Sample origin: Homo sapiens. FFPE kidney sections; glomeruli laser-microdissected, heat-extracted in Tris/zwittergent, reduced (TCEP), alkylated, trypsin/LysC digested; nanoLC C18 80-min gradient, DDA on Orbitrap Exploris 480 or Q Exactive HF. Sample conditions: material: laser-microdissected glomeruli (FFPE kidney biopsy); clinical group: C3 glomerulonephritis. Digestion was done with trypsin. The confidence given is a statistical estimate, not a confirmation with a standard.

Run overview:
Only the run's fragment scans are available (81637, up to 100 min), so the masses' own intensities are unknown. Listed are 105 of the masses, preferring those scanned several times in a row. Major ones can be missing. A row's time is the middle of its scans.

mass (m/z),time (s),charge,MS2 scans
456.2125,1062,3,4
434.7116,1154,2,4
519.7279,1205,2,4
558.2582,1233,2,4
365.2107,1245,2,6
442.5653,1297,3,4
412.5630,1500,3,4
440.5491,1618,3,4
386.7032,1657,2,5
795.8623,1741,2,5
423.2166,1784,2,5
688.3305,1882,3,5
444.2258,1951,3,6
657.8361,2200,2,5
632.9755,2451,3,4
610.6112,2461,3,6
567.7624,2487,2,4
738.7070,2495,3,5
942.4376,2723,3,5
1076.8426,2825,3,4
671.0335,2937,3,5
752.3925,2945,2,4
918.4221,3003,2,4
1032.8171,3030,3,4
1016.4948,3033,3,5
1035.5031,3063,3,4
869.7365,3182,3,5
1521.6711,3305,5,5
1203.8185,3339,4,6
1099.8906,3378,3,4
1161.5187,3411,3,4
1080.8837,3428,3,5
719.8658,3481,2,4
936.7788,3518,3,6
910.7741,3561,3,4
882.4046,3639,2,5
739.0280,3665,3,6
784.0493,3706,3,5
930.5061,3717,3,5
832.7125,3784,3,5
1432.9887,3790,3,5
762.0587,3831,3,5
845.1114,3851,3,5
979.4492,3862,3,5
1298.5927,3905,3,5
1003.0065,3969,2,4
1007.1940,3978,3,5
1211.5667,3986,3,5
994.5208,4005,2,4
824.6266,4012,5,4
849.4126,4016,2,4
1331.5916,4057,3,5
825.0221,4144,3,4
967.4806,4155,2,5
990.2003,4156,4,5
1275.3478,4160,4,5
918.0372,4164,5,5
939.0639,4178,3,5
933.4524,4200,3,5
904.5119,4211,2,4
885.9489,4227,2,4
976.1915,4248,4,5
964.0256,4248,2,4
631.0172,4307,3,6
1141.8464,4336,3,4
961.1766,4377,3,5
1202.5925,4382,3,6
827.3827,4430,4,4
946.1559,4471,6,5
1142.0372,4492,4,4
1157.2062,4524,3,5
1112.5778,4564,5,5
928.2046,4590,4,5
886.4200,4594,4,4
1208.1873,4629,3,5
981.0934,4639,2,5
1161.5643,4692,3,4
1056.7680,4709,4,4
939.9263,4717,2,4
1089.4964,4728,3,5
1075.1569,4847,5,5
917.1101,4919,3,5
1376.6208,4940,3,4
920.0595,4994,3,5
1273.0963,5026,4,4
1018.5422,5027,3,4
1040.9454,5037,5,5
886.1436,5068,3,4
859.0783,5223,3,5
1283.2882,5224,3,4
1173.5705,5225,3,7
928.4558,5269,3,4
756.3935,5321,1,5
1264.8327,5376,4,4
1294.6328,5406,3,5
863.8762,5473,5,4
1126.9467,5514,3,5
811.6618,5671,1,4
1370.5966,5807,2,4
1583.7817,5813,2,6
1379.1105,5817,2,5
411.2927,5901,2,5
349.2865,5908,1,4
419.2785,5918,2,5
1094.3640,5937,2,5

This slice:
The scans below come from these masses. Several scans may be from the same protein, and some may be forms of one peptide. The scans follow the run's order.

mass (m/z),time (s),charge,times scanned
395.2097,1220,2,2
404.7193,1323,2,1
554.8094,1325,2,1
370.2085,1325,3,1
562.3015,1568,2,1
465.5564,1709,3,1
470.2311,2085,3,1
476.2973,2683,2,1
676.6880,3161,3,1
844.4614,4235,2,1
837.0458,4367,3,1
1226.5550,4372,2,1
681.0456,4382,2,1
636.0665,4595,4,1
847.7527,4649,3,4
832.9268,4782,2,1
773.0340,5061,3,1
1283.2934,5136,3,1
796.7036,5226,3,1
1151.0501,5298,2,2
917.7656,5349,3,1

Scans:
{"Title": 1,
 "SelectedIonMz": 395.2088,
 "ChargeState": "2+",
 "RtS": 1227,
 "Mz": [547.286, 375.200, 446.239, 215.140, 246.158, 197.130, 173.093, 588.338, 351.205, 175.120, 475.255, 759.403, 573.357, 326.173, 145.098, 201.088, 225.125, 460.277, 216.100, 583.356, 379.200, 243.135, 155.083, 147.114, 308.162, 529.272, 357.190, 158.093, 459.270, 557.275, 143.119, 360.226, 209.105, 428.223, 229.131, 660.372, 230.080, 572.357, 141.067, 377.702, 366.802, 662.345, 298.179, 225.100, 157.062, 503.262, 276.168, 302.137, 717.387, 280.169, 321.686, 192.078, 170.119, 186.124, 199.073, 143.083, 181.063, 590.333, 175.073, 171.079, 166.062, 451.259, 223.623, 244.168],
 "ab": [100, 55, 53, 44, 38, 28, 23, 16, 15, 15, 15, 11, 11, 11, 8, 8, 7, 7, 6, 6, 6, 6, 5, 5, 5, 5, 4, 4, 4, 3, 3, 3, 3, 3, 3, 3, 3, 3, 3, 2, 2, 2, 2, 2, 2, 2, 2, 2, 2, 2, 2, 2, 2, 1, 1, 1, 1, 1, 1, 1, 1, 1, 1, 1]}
Proposed sequence: ELTAEAR (firm, 99%)
Protein: LIM and senescent cell antigen-like-containing domain protein 2 (LIMS2, Q7Z4I7)
Fragment ions: internal TA-CO (145.098), internal TA-H2O (155.083), y1-NH3 (158.093), internal TA (173.093), y1 (175.120), internal AE (201.088), a2 (215.140), y4++ (223.623), b2-H2O (225.125), y2-NH3 (229.131), b2 (243.135), y2 (246.158), internal TAE (302.137), y6-H2O++ (321.686), b3-H2O (326.173), y3-H2O (357.190), y3 (375.200), y4-H2O (428.223), y4 (446.239), y5-H2O (529.272), y5 (547.286), y6 (660.372)

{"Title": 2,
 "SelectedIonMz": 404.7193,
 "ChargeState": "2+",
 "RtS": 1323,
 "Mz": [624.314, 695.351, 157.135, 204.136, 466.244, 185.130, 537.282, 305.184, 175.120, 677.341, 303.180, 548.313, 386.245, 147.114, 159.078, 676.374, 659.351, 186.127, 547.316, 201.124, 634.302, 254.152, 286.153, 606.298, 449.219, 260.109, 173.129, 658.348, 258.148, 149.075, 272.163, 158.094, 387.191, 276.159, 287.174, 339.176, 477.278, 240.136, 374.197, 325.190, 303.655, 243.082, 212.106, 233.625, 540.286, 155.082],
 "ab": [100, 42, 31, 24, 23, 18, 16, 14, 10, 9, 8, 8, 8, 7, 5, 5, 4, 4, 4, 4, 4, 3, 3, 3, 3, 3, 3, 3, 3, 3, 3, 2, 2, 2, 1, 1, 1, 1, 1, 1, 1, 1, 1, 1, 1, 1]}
Proposed sequence: LASAYGAR (firm, 99%)
Protein: Galectin-3-binding protein (LGALS3BP, Q08380)
Fragment ions: a2 (157.135), y1-NH3 (158.094), internal AS (159.078), y1 (175.120), b2 (185.130), y4++ (233.625), b3-H2O (254.152), b3 (272.163), y3-NH3 (286.153), y3 (303.180), y6-H2O++ (303.655), b4-H2O (325.190), y7-H2O++ (339.176), y4-NH3 (449.219), y4 (466.244), y5 (537.282), y6-H2O (606.298), y6 (624.314), y7-H2O (677.341), y7 (695.351)

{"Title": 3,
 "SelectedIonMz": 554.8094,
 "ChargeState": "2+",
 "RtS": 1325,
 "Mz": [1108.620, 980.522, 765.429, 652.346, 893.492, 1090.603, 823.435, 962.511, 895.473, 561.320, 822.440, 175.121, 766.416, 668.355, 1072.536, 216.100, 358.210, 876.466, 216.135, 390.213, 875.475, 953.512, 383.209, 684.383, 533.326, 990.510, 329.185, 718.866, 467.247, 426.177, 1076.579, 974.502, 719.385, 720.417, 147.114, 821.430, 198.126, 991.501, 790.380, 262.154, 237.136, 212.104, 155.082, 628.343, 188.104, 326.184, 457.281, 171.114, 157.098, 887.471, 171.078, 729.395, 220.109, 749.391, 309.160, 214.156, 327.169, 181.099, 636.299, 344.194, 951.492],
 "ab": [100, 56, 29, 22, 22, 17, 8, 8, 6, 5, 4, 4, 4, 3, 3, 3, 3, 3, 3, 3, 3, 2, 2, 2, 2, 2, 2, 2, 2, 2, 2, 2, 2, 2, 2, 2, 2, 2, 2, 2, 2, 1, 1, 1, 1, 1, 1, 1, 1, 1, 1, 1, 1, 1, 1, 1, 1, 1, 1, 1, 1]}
Proposed sequence: KSQLVYQSR (firm, 99%)
Protein: Galectin-3-binding protein (LGALS3BP, Q08380)
Fragment ions: y1 (175.121), internal SQ-CO (188.104), b2-H2O (198.126), internal SQ (216.100), b2 (216.135), y2 (262.154), b3-H2O (326.184), b3-NH3 (327.169), internal SQL (329.185), b3 (344.194), y3 (390.213), b4 (457.281), y5 (652.346), y6 (765.429), y7-H2O (875.475), y7-NH3 (876.466), y7 (893.492), y8-H2O (962.511), y8 (980.522), precursor (1108.620)

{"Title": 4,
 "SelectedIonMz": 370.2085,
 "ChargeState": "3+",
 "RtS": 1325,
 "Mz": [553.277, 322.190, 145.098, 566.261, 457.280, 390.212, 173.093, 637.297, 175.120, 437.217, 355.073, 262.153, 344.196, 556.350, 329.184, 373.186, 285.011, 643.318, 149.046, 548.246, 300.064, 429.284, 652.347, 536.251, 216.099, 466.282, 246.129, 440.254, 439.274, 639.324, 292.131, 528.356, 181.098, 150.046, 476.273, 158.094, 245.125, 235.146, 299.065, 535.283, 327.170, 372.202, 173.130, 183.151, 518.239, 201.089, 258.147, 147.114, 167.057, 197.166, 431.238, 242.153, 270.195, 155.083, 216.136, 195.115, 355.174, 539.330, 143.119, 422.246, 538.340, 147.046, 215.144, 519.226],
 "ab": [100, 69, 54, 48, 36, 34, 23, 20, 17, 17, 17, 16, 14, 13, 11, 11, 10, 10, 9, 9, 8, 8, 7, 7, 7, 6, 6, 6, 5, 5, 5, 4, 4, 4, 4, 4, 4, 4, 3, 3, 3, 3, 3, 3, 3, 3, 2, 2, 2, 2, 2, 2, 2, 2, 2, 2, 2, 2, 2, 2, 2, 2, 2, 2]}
Same neutral mass as scan 3, at another charge and at about the same time. Recurring here: scan 3's b2, b3, b4, y1, y2, y3 and y5.
Proposed sequence: KSQLVYQSR (firm, 99%)
Protein: Galectin-3-binding protein (LGALS3BP, Q08380)
Fragment ions: y1-NH3 (158.094), y1 (175.120), internal SQ (216.099), b2 (216.136), internal QL (242.153), y2-NH3 (245.125), y2 (262.153), internal YQ (292.131), b3-NH3 (327.170), internal SQL (329.184), b3 (344.196), y3-H2O (372.202), y3-NH3 (373.186), y3 (390.212), a4 (429.284), b4-H2O (439.274), b4-NH3 (440.254), b4 (457.280), a5 (528.356), y4-NH3 (536.251), b5-H2O (538.340), y4 (553.277), b5 (556.350), y5 (652.347)

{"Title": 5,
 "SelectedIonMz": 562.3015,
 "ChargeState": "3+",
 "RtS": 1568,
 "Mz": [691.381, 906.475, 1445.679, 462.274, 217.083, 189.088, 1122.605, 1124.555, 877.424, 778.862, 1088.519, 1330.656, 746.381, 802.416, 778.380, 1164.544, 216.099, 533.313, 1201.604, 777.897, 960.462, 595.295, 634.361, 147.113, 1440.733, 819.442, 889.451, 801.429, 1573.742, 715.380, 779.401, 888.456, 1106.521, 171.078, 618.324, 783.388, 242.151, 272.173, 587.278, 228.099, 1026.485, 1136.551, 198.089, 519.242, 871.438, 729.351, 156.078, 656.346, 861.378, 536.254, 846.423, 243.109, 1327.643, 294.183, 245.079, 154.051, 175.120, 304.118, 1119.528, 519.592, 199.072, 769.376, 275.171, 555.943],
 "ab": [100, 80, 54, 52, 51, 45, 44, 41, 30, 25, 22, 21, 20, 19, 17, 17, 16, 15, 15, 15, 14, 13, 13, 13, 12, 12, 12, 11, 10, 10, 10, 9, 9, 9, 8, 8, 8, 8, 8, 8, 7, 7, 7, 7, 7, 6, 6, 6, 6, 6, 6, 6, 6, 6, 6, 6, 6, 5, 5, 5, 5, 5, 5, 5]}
Proposed sequence: KHQALQAEIAGHEPR (good, 90%)
Protein: Spectrin alpha chain, non-erythrocytic 1 (SPTAN1, Q13813)
Fragment ions: y1 (175.120), y2 (272.173), y5 (595.295), y7 (779.401), b8-H2O (888.456), b8-NH3 (889.451), b8 (906.475)

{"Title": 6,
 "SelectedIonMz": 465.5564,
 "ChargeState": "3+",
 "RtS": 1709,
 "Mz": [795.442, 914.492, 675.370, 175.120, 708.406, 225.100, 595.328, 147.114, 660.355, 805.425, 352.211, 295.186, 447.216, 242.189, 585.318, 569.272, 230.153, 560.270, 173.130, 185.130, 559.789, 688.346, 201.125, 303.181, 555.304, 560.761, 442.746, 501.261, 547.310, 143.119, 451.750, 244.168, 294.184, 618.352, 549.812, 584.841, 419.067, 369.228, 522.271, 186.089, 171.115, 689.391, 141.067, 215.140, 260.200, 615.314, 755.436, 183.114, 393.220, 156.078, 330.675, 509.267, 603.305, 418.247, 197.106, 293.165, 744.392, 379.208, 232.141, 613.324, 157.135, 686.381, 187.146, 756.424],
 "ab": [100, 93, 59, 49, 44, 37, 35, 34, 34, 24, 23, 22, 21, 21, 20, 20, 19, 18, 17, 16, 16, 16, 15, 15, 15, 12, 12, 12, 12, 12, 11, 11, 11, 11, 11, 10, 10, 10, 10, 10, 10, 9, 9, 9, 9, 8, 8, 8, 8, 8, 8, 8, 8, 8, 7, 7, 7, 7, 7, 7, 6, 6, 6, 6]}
Proposed sequence: FETDFTVHKDR (fair, 70%)
Protein: Spectrin alpha chain, non-erythrocytic 1 (SPTAN1, Q13813), if the peptide is right
Fragment ions: y1 (175.120), y3 (418.247), y7-H2O++ (442.746), y7++ (451.750), y8++ (509.267), y4 (555.304), y9++ (559.789), y10-H2O++ (615.314), y6 (755.436)

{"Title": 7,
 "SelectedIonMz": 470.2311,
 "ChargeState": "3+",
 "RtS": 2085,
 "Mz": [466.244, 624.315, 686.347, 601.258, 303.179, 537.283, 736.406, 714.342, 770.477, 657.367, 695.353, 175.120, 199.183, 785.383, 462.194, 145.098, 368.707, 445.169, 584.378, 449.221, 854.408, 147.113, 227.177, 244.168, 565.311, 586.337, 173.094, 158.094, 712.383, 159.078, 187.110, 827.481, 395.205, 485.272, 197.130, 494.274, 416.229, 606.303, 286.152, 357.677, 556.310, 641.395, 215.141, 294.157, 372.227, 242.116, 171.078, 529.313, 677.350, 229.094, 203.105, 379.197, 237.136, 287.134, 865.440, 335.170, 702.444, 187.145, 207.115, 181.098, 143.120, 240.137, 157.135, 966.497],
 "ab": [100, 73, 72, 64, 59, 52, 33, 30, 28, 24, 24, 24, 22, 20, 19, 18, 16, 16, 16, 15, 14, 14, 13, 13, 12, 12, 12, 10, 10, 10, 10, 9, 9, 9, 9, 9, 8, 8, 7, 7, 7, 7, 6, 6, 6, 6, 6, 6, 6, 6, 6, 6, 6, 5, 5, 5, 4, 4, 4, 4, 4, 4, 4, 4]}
Relative to scan 2, this peptide measures about 600.25 Da heavier. Recurring here: scan 2's y1, y3, y4, y5, y6 and y7. Shifted by that mass: scan 2's b2 to 785.383 (b6 here).
Proposed sequence: C[+57.0215]FHK[+27.9949]LASAYGAR (good, 90%)
Protein: Galectin-3-binding protein (LGALS3BP, Q08380)
Fragment ions: y1-NH3 (158.094), internal AS (159.078), y1 (175.120), y3-NH3 (286.152), internal HK[+27.9949] (294.157), y3 (303.179), b5++ (357.677), b3 (445.169), y4-NH3 (449.221), y4 (466.244), y5 (537.283), b4 (601.258), y6-H2O (606.303), y6 (624.315), a5 (686.347), y7 (695.353), b5 (714.342), b6 (785.383), b7-H2O (854.408)

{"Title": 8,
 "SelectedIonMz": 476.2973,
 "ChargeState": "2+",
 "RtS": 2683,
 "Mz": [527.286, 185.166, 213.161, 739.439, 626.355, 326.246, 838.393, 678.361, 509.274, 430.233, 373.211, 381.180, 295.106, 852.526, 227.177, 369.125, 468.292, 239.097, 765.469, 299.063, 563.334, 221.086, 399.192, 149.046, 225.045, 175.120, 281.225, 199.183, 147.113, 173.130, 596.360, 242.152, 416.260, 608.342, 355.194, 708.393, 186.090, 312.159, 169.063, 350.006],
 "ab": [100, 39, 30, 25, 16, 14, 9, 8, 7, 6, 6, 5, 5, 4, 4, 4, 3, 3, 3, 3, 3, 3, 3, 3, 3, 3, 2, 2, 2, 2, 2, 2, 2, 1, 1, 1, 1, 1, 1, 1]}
Proposed sequence: VLLVPGPEK (firm, 99%)
Protein: Synaptic vesicle membrane protein VAT-1 homolog (VAT1, Q99536)
Fragment ions: y1 (147.113), a2 (185.166), internal LL-CO (199.183), b2 (213.161), internal LL (227.177), b3 (326.246), y3 (373.211), internal PGPE (381.180), y4 (430.233), y5-H2O (509.274), y5 (527.286), y6-H2O (608.342), y6 (626.355), y7 (739.439), y8 (852.526)

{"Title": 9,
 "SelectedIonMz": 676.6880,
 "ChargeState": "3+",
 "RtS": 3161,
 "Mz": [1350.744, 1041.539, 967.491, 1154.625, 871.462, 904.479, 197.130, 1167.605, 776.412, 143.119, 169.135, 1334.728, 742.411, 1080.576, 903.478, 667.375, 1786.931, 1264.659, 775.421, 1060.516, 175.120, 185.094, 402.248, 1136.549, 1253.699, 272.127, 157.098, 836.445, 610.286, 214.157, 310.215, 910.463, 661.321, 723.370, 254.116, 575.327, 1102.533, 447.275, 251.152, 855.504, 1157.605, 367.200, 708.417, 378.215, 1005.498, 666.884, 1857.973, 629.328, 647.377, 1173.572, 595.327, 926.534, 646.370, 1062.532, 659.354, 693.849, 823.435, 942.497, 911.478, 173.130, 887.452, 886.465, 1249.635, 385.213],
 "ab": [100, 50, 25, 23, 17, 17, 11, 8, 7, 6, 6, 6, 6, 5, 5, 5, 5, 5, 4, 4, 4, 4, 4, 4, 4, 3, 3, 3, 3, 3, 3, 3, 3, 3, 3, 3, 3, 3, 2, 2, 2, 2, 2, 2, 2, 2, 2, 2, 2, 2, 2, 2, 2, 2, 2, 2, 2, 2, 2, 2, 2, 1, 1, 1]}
Proposed sequence: SK[+42.0106]QDKILAC[+57.0215]APLYHWR (speculative, 15%) / SKQDK[+42.0106]ILAC[+57.0215]APLYHWR (speculative, 10%) / [+42.0106]-SKQDKILAC[+57.0215]APLYHWR (speculative, 10%)
The peaks do not settle the modification site.
Protein: Integrin alpha-V (ITGAV, P06756), if the peptide is right
Fragment ions for the first candidate: imm. K(ac) (143.119), y1 (175.120), b3-NH3++ (185.094), b5 (629.328), y4 (661.321), b6 (742.411), b7 (855.504), y6 (871.462), b8 (926.534), y7 (942.497), y8 (1102.533), b10 (1157.605), y9 (1173.572)

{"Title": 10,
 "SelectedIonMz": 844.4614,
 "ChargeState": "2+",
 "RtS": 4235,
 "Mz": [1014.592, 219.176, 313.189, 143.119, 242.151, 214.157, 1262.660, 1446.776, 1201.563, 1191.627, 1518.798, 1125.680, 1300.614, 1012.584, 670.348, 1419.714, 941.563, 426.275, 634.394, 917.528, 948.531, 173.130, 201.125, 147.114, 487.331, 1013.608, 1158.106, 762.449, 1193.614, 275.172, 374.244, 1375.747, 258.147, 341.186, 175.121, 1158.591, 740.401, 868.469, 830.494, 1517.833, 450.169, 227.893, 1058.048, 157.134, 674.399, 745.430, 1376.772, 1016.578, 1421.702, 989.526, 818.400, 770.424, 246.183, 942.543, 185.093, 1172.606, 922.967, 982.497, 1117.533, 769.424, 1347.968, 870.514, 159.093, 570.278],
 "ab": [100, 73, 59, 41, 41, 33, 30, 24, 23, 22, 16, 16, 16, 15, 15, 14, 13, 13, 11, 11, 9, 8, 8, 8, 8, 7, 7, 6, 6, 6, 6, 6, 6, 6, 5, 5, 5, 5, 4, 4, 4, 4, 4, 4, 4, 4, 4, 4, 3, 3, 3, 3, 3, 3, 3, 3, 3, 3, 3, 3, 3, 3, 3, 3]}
Proposed sequence: [+57.0215]-LAALADQWQFLVQK (good, 90%)
Protein: Spectrin alpha chain, non-erythrocytic 1 (SPTAN1, Q13813)
Fragment ions: a1 (143.119), y1 (147.114), imm. W (159.093), a2 (214.157), b2 (242.151), y2-NH3 (258.147), y2 (275.172), b3 (313.189), y3 (374.244), b4 (426.275), y4 (487.331), y5 (634.394), b7 (740.401), y6-NH3 (745.430), y6 (762.449), y7 (948.531), y9 (1191.627), y10 (1262.660), y11 (1375.747), y12 (1446.776), y13 (1517.833)

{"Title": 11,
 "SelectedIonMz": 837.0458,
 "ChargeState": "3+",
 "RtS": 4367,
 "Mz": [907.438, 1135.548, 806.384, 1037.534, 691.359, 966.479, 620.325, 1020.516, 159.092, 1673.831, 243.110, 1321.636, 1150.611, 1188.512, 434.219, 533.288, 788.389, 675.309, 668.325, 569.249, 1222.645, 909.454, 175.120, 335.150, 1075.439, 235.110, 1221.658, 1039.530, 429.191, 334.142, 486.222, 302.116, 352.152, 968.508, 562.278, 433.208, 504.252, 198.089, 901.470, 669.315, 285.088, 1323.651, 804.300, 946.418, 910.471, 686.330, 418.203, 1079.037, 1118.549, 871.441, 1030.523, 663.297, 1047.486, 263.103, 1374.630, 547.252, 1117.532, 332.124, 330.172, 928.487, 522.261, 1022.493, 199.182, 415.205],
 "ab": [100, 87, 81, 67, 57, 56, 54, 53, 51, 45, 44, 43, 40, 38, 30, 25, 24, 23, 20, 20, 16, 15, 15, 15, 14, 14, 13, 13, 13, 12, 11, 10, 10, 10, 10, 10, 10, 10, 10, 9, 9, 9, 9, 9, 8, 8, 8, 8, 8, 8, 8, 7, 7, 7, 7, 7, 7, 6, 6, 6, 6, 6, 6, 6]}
Proposed sequence: [+57.0215]-GQWGTVC[+57.0215]DNLWDLTDASVVC[+57.0215]R (tentative, 60%)
Protein: Galectin-3-binding protein (LGALS3BP, Q08380), if the peptide is right
Fragment ions: imm. W (159.092), y1 (175.120), b2 (243.110), internal WD (302.116), y2 (335.150), b3 (429.191), y3 (434.219), y4 (533.288), b5-H2O (569.249), y5 (620.325), b6-H2O (668.325), b6-NH3 (669.315), b6 (686.330), y6 (691.359), y7-H2O (788.389), y7 (806.384), y8 (907.438), y9 (1020.516), b9 (1075.439), y10-H2O (1117.532), y10 (1135.548), b10 (1188.512), y11 (1321.636)

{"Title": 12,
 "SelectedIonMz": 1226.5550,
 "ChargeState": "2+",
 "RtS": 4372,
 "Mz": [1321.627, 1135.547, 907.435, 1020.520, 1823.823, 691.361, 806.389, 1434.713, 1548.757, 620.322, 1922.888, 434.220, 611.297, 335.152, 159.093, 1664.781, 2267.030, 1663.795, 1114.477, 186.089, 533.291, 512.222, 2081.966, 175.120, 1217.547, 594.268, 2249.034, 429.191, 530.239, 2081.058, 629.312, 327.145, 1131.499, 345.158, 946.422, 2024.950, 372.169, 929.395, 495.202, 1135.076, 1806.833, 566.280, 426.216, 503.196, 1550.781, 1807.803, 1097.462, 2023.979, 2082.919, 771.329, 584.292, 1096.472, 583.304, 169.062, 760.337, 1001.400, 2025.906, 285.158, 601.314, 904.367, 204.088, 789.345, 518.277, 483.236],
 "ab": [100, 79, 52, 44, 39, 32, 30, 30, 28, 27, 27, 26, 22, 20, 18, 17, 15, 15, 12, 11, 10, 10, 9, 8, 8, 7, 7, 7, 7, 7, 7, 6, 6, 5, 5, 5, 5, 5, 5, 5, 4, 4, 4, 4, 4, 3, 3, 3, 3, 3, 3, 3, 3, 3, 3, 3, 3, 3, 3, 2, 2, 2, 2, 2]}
Proposed sequence: GQWGTVC[+57.0215]DNLWDLTDASVVC[+57.0215]R (firm, 99%)
Protein: Galectin-3-binding protein (LGALS3BP, Q08380)
Fragment ions: imm. W (159.093), b2-NH3 (169.062), y1 (175.120), b2 (186.089), internal WGT-H2O (327.145), y2 (335.152), internal WGT (345.158), b3 (372.169), b4 (429.191), y3 (434.220), internal C[+57.0215]DNL (503.196), b5 (530.239), y4 (533.291), a6 (601.314), b6-H2O (611.297), y5 (620.322), b6 (629.312), y6 (691.361), b7-H2O (771.329), b7 (789.345), y7 (806.389), b8 (904.367), y8 (907.435), y9 (1020.520), b10-NH3 (1114.477), b10 (1131.499), y10 (1135.547), precursor-H2O++ (1217.547), y11 (1321.627), y12 (1434.713), y13 (1548.757), y14 (1663.795), y15 (1823.823), y16 (1922.888), y19-H2O (2249.034), y19 (2267.030)

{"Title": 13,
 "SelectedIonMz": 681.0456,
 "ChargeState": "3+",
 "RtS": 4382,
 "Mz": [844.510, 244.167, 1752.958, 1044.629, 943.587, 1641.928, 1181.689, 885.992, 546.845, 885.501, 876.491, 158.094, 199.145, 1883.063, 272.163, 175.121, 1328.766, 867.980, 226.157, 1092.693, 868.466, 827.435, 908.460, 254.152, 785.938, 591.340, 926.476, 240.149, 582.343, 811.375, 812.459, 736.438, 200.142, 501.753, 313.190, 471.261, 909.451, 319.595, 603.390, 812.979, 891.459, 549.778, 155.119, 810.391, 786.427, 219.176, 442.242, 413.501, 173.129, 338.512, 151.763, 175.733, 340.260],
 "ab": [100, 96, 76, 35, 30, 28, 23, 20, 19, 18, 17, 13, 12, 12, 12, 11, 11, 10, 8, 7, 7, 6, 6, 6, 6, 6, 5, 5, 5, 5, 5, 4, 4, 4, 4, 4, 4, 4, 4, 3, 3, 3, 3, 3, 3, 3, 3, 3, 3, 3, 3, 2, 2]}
Proposed sequence: [+57.0215]-TLQALEFHTVPFQLLAR (fair, 80%)
Protein: Galectin-3-binding protein (LGALS3BP, Q08380), if the peptide is right
Fragment ions: y1-NH3 (158.094), y1 (175.121), a2 (244.167), b2-H2O (254.152), b2 (272.163), internal LQA (313.190), b4 (471.261), b9++ (549.778), y10-H2O++ (582.343), y10++ (591.340), y13++ (785.938), y14-H2O++ (812.459), y7 (844.510), y15-H2O++ (876.491), y15++ (885.501), y8 (943.587), y9 (1044.629), y10 (1181.689), y11 (1328.766), y14 (1641.928), y15-NH3 (1752.958), y16 (1883.063)

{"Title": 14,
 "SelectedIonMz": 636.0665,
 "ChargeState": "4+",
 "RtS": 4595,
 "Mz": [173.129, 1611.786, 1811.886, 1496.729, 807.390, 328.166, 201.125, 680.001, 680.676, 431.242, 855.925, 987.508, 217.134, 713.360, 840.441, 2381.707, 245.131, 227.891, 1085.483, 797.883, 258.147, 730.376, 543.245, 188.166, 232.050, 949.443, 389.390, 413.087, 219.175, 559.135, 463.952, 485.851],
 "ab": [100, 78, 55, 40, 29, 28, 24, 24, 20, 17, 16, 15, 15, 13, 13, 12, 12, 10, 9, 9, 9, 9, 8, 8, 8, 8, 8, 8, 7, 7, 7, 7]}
Proposed sequence: SLDGIPFTVDAGGLIHC[+57.0215]IEDFHK (good, 90%)
Protein: Lipoma-preferred partner (LPP, Q93052)
Fragment ions: a2 (173.129), b2 (201.125), internal PF-CO (217.134), internal PF (245.131), y3 (431.242), y8++ (543.245), y12++ (713.360), b7 (730.376), y14-NH3++ (797.883), y15++ (855.925), y8 (1085.483), y13 (1496.729), y14 (1611.786), y16 (1811.886)

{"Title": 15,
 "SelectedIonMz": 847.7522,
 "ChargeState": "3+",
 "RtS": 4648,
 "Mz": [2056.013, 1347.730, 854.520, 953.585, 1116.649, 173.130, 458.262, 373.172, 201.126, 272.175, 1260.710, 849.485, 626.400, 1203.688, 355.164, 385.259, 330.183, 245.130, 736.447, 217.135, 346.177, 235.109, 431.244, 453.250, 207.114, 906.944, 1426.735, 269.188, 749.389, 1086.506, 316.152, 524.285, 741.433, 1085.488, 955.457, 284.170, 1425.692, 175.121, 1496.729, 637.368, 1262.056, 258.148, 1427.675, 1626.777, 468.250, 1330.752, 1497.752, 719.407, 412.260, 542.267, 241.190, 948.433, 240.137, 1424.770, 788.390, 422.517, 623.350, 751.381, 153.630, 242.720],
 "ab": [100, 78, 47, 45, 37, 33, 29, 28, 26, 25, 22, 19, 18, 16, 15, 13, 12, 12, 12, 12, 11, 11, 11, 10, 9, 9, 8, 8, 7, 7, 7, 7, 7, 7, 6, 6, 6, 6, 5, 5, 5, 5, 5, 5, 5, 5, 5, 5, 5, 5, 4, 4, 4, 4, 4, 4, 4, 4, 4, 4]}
The same neutral mass as scan 14, in a different charge state. Recurring here: that scan's b2, y3, y8 and y13.
Proposed sequence: SLDGIPFTVDAGGLIHC[+57.0215]IEDFHK (firm, 99%)
Protein: Lipoma-preferred partner (LPP, Q93052)
Fragment ions: a2 (173.130), b2 (201.126), y2 (284.170), b3 (316.152), internal PFT (346.177), b4-H2O (355.164), b4 (373.172), y3 (431.244), b5-H2O (468.250), y6 (788.390), y7 (948.433), y8 (1085.488), y12 (1425.692), y13 (1496.729), y18 (2056.013)

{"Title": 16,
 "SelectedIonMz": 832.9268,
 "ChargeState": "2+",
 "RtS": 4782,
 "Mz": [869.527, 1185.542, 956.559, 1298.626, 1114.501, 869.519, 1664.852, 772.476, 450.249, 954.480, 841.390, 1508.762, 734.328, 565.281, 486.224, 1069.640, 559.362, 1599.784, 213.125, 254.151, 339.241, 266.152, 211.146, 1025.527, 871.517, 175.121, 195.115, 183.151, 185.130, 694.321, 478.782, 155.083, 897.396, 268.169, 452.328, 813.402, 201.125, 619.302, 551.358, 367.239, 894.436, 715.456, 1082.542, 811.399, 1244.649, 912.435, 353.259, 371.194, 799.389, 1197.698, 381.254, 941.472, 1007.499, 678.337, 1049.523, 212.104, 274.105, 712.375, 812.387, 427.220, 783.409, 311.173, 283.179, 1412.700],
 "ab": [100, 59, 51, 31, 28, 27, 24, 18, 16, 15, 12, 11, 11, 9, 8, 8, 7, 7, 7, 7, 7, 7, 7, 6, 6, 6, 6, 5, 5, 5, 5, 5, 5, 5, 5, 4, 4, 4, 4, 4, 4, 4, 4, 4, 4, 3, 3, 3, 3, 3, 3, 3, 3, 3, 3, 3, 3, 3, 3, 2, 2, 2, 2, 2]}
Proposed sequence: VGPLLAC[+57.0215]LFEN[+0.9840]QFR (firm, 98%)
Protein: Eosinophil peroxidase (EPX, P11678)
Fragment ions: y1 (175.121), b3 (254.151), internal GPL (268.169), a4 (339.241), b4 (367.239), internal GPLL (381.254), y3 (450.249), b6 (551.358), y4 (565.281), y5 (694.321), y13++ (783.409), y6 (841.390), y7 (954.480), y8 (1114.501), y9 (1185.542), y10 (1298.626), y12 (1508.762), precursor (1664.852)

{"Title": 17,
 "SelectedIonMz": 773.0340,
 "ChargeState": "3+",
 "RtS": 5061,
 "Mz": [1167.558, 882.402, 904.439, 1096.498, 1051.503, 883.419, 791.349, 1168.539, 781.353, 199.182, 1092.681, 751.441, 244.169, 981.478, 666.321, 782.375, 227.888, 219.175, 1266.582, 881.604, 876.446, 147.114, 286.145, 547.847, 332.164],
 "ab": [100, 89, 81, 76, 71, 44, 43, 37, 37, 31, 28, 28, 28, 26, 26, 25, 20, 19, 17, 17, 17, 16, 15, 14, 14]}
Proposed sequence: ALM[+15.9949]LC[+57.0215]EGLFVADVTDFEGWK (firm, 99%)
Protein: Galectin-3-binding protein (LGALS3BP, Q08380)
Fragment ions: y1 (147.114), b3 (332.164), y5 (666.321), y6 (781.353), b7 (791.349), y7 (882.402), b8 (904.439), y8 (981.478), b9 (1051.503), y9 (1096.498), y11 (1266.582)

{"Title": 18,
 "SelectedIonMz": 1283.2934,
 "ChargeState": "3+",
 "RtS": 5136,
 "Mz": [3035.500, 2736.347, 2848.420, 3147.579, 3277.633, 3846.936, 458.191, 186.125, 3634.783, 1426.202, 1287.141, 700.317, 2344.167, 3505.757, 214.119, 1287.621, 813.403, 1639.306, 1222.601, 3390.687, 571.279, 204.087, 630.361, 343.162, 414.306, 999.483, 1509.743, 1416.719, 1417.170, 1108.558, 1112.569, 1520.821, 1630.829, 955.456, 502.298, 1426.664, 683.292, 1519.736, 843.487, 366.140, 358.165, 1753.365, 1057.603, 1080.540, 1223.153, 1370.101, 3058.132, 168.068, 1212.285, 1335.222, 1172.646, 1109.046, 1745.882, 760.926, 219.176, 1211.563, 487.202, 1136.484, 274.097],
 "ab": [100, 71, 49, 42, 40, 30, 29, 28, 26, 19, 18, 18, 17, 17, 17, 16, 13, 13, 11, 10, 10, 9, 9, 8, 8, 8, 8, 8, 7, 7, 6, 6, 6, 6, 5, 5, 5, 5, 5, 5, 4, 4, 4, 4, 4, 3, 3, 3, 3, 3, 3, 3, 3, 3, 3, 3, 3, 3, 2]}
Proposed sequence: NVEDIELWLYEVEGHLASDDYGKDLTNVQNLQK (firm, 99%)
Protein: Spectrin alpha chain, non-erythrocytic 1 (SPTAN1, Q13813)
Fragment ions: a2 (186.125), b2 (214.119), b3 (343.162), internal EDI (358.165), b4 (458.191), internal EDIE (487.202), y4 (502.298), b5 (571.279), y5 (630.361), b6-NH3 (683.292), b6 (700.317), y13++ (760.926), b7 (813.403), y7 (843.487), b8 (999.483), y9 (1057.603), y20++ (1108.558), b9 (1112.569), y10 (1172.646), y22++ (1222.601), y23++ (1287.141), y25-NH3++ (1416.719), y26-NH3++ (1509.743), y13 (1520.821), y28-NH3++ (1630.829), y28++ (1639.306), y30++ (1753.365), y24 (2736.347), y26 (3035.500), y28 (3277.633), y29 (3390.687), y30 (3505.757), y31 (3634.783)

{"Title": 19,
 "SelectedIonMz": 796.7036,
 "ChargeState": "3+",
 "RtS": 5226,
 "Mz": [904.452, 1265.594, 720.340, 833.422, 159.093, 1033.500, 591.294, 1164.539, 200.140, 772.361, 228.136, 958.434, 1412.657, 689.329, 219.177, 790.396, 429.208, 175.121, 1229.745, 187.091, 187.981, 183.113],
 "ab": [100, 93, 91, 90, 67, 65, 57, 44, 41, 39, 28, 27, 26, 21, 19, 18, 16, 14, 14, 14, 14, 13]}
Proposed sequence: [+57.0215]-VASNPYTWFTMEALEETWR (fair, 65%)
Protein: Spectrin alpha chain, non-erythrocytic 1 (SPTAN1, Q13813), if the peptide is right
Fragment ions: imm. W (159.093), y1 (175.121), a2 (200.140), b2 (228.136), b4 (429.208), y4 (591.294), b6 (689.329), y5 (720.340), b7-H2O (772.361), y6 (833.422), y7 (904.452), b8-H2O (958.434), y8 (1033.500), y9 (1164.539), y10 (1265.594), y11 (1412.657)

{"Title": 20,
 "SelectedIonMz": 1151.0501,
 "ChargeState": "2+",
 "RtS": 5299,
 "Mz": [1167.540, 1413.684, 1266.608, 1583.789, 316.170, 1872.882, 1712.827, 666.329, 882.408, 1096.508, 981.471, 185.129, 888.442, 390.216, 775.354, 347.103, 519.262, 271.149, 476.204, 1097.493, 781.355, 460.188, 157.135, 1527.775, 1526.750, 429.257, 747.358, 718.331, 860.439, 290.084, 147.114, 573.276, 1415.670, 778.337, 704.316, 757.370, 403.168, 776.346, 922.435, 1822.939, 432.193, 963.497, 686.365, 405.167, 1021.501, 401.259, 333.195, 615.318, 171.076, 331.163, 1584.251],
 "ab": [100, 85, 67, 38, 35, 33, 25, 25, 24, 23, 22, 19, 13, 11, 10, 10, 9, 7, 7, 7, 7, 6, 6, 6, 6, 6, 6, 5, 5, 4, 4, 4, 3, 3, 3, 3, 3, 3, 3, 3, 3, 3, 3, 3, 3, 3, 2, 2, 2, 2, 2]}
Compared with scan 17, this peptide measures about 15.99 Da lighter. The peaks in common include that scan's y1, y5, y6, y7, y8, y9 and y11. Shifted by that mass: that scan's b3 to 316.170, b7 to 775.354, b8 to 888.442.
Proposed sequence: ALMLC[+57.0215]EGLFVADVTDFEGWK (firm, 99%)
Protein: Galectin-3-binding protein (LGALS3BP, Q08380)
Fragment ions: y1 (147.114), a2 (157.135), b2 (185.129), internal C[+57.0215]E (290.084), b3 (316.170), y2 (333.195), internal C[+57.0215]EG (347.103), y3 (390.216), a4 (401.259), internal LC[+57.0215]E (403.168), internal MLC[+57.0215] (405.167), b4 (429.257), internal LC[+57.0215]EG (460.188), y4 (519.262), y5 (666.329), b6 (718.331), a7 (747.358), b7 (775.354), y6 (781.355), a8 (860.439), y7 (882.408), b8 (888.442), y8 (981.471), y9 (1096.508), y10 (1167.540), y11 (1266.608), y12 (1413.684), y13 (1526.750), y14 (1583.789), y15 (1712.827), y16 (1872.882)

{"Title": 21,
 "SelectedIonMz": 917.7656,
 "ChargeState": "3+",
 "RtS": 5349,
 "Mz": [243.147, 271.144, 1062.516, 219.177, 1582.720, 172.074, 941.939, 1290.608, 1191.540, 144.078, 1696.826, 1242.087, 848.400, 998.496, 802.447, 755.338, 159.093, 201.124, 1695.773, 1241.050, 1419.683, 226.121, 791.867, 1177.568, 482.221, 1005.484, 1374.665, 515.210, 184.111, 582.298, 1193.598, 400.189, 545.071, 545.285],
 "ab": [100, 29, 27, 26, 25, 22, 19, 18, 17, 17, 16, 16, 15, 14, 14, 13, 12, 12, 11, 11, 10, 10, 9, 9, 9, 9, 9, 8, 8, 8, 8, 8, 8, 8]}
Proposed sequence: [+57.0215]-NVEDIELWLYEVEGHLASDDYGK (good, 90%)
Protein: Spectrin alpha chain, non-erythrocytic 1 (SPTAN1, Q13813)
Fragment ions: a1 (144.078), imm. W (159.093), b1 (172.074), a2 (243.147), b2 (271.144), b3 (400.189), y4 (482.221), b4 (515.210), y7 (755.338), y14++ (791.867), y15++ (848.400), y9 (1005.484), y18++ (1062.516), y11 (1191.540), y12 (1290.608), y13 (1419.683), y14 (1582.720), y15 (1695.773)

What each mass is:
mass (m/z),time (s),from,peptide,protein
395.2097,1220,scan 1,ELTAEAR,LIMS2
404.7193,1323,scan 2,LASAYGAR,LGALS3BP
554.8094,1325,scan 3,KSQLVYQSR,LGALS3BP
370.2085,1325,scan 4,KSQLVYQSR,LGALS3BP
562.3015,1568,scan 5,KHQALQAEIAGHEPR,SPTAN1
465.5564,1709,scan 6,FETDFTVHKDR (uncertain),"SPTAN1, if the peptide is right"
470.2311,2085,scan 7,C[+57.0215]FHK[+27.9949]LASAYGAR,LGALS3BP
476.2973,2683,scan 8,VLLVPGPEK,VAT1
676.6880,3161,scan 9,SK[+42.0106]QDKILAC[+57.0215]APLYHWR (only a guess),"ITGAV, if the peptide is right"
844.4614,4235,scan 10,[+57.0215]-LAALADQWQFLVQK,SPTAN1
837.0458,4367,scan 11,[+57.0215]-GQWGTVC[+57.0215]DNLWDLTDASVVC[+57.0215]R (uncertain),"LGALS3BP, if the peptide is right"
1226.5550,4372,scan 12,GQWGTVC[+57.0215]DNLWDLTDASVVC[+57.0215]R,LGALS3BP
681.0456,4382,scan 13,[+57.0215]-TLQALEFHTVPFQLLAR (uncertain),"LGALS3BP, if the peptide is right"
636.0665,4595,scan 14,SLDGIPFTVDAGGLIHC[+57.0215]IEDFHK,LPP
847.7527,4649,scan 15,SLDGIPFTVDAGGLIHC[+57.0215]IEDFHK,LPP
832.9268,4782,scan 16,VGPLLAC[+57.0215]LFEN[+0.9840]QFR,EPX
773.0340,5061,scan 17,ALM[+15.9949]LC[+57.0215]EGLFVADVTDFEGWK,LGALS3BP
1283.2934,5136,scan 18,NVEDIELWLYEVEGHLASDDYGKDLTNVQNLQK,SPTAN1
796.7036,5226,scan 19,[+57.0215]-VASNPYTWFTMEALEETWR (uncertain),"SPTAN1, if the peptide is right"
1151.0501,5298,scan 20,ALMLC[+57.0215]EGLFVADVTDFEGWK,LGALS3BP
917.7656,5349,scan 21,[+57.0215]-NVEDIELWLYEVEGHLASDDYGK,SPTAN1

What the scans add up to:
- Scans 2, 3, 4, 7, 12, 17 and 20: 5 peptides of Galectin-3-binding protein (LGALS3BP, Q08380). These scans cover residues 43-63, 226-237, 427-435 and 522-541 of its 585 residues. Scans 11 and 13 may belong here too.
- Scans 5, 10, 18 and 21: 4 peptides of Spectrin alpha chain, non-erythrocytic 1 (SPTAN1, Q13813). These scans cover residues 686-718, 825-839 and 1633-1646 of its 2472 residues. Scans 6 and 19 may belong here too.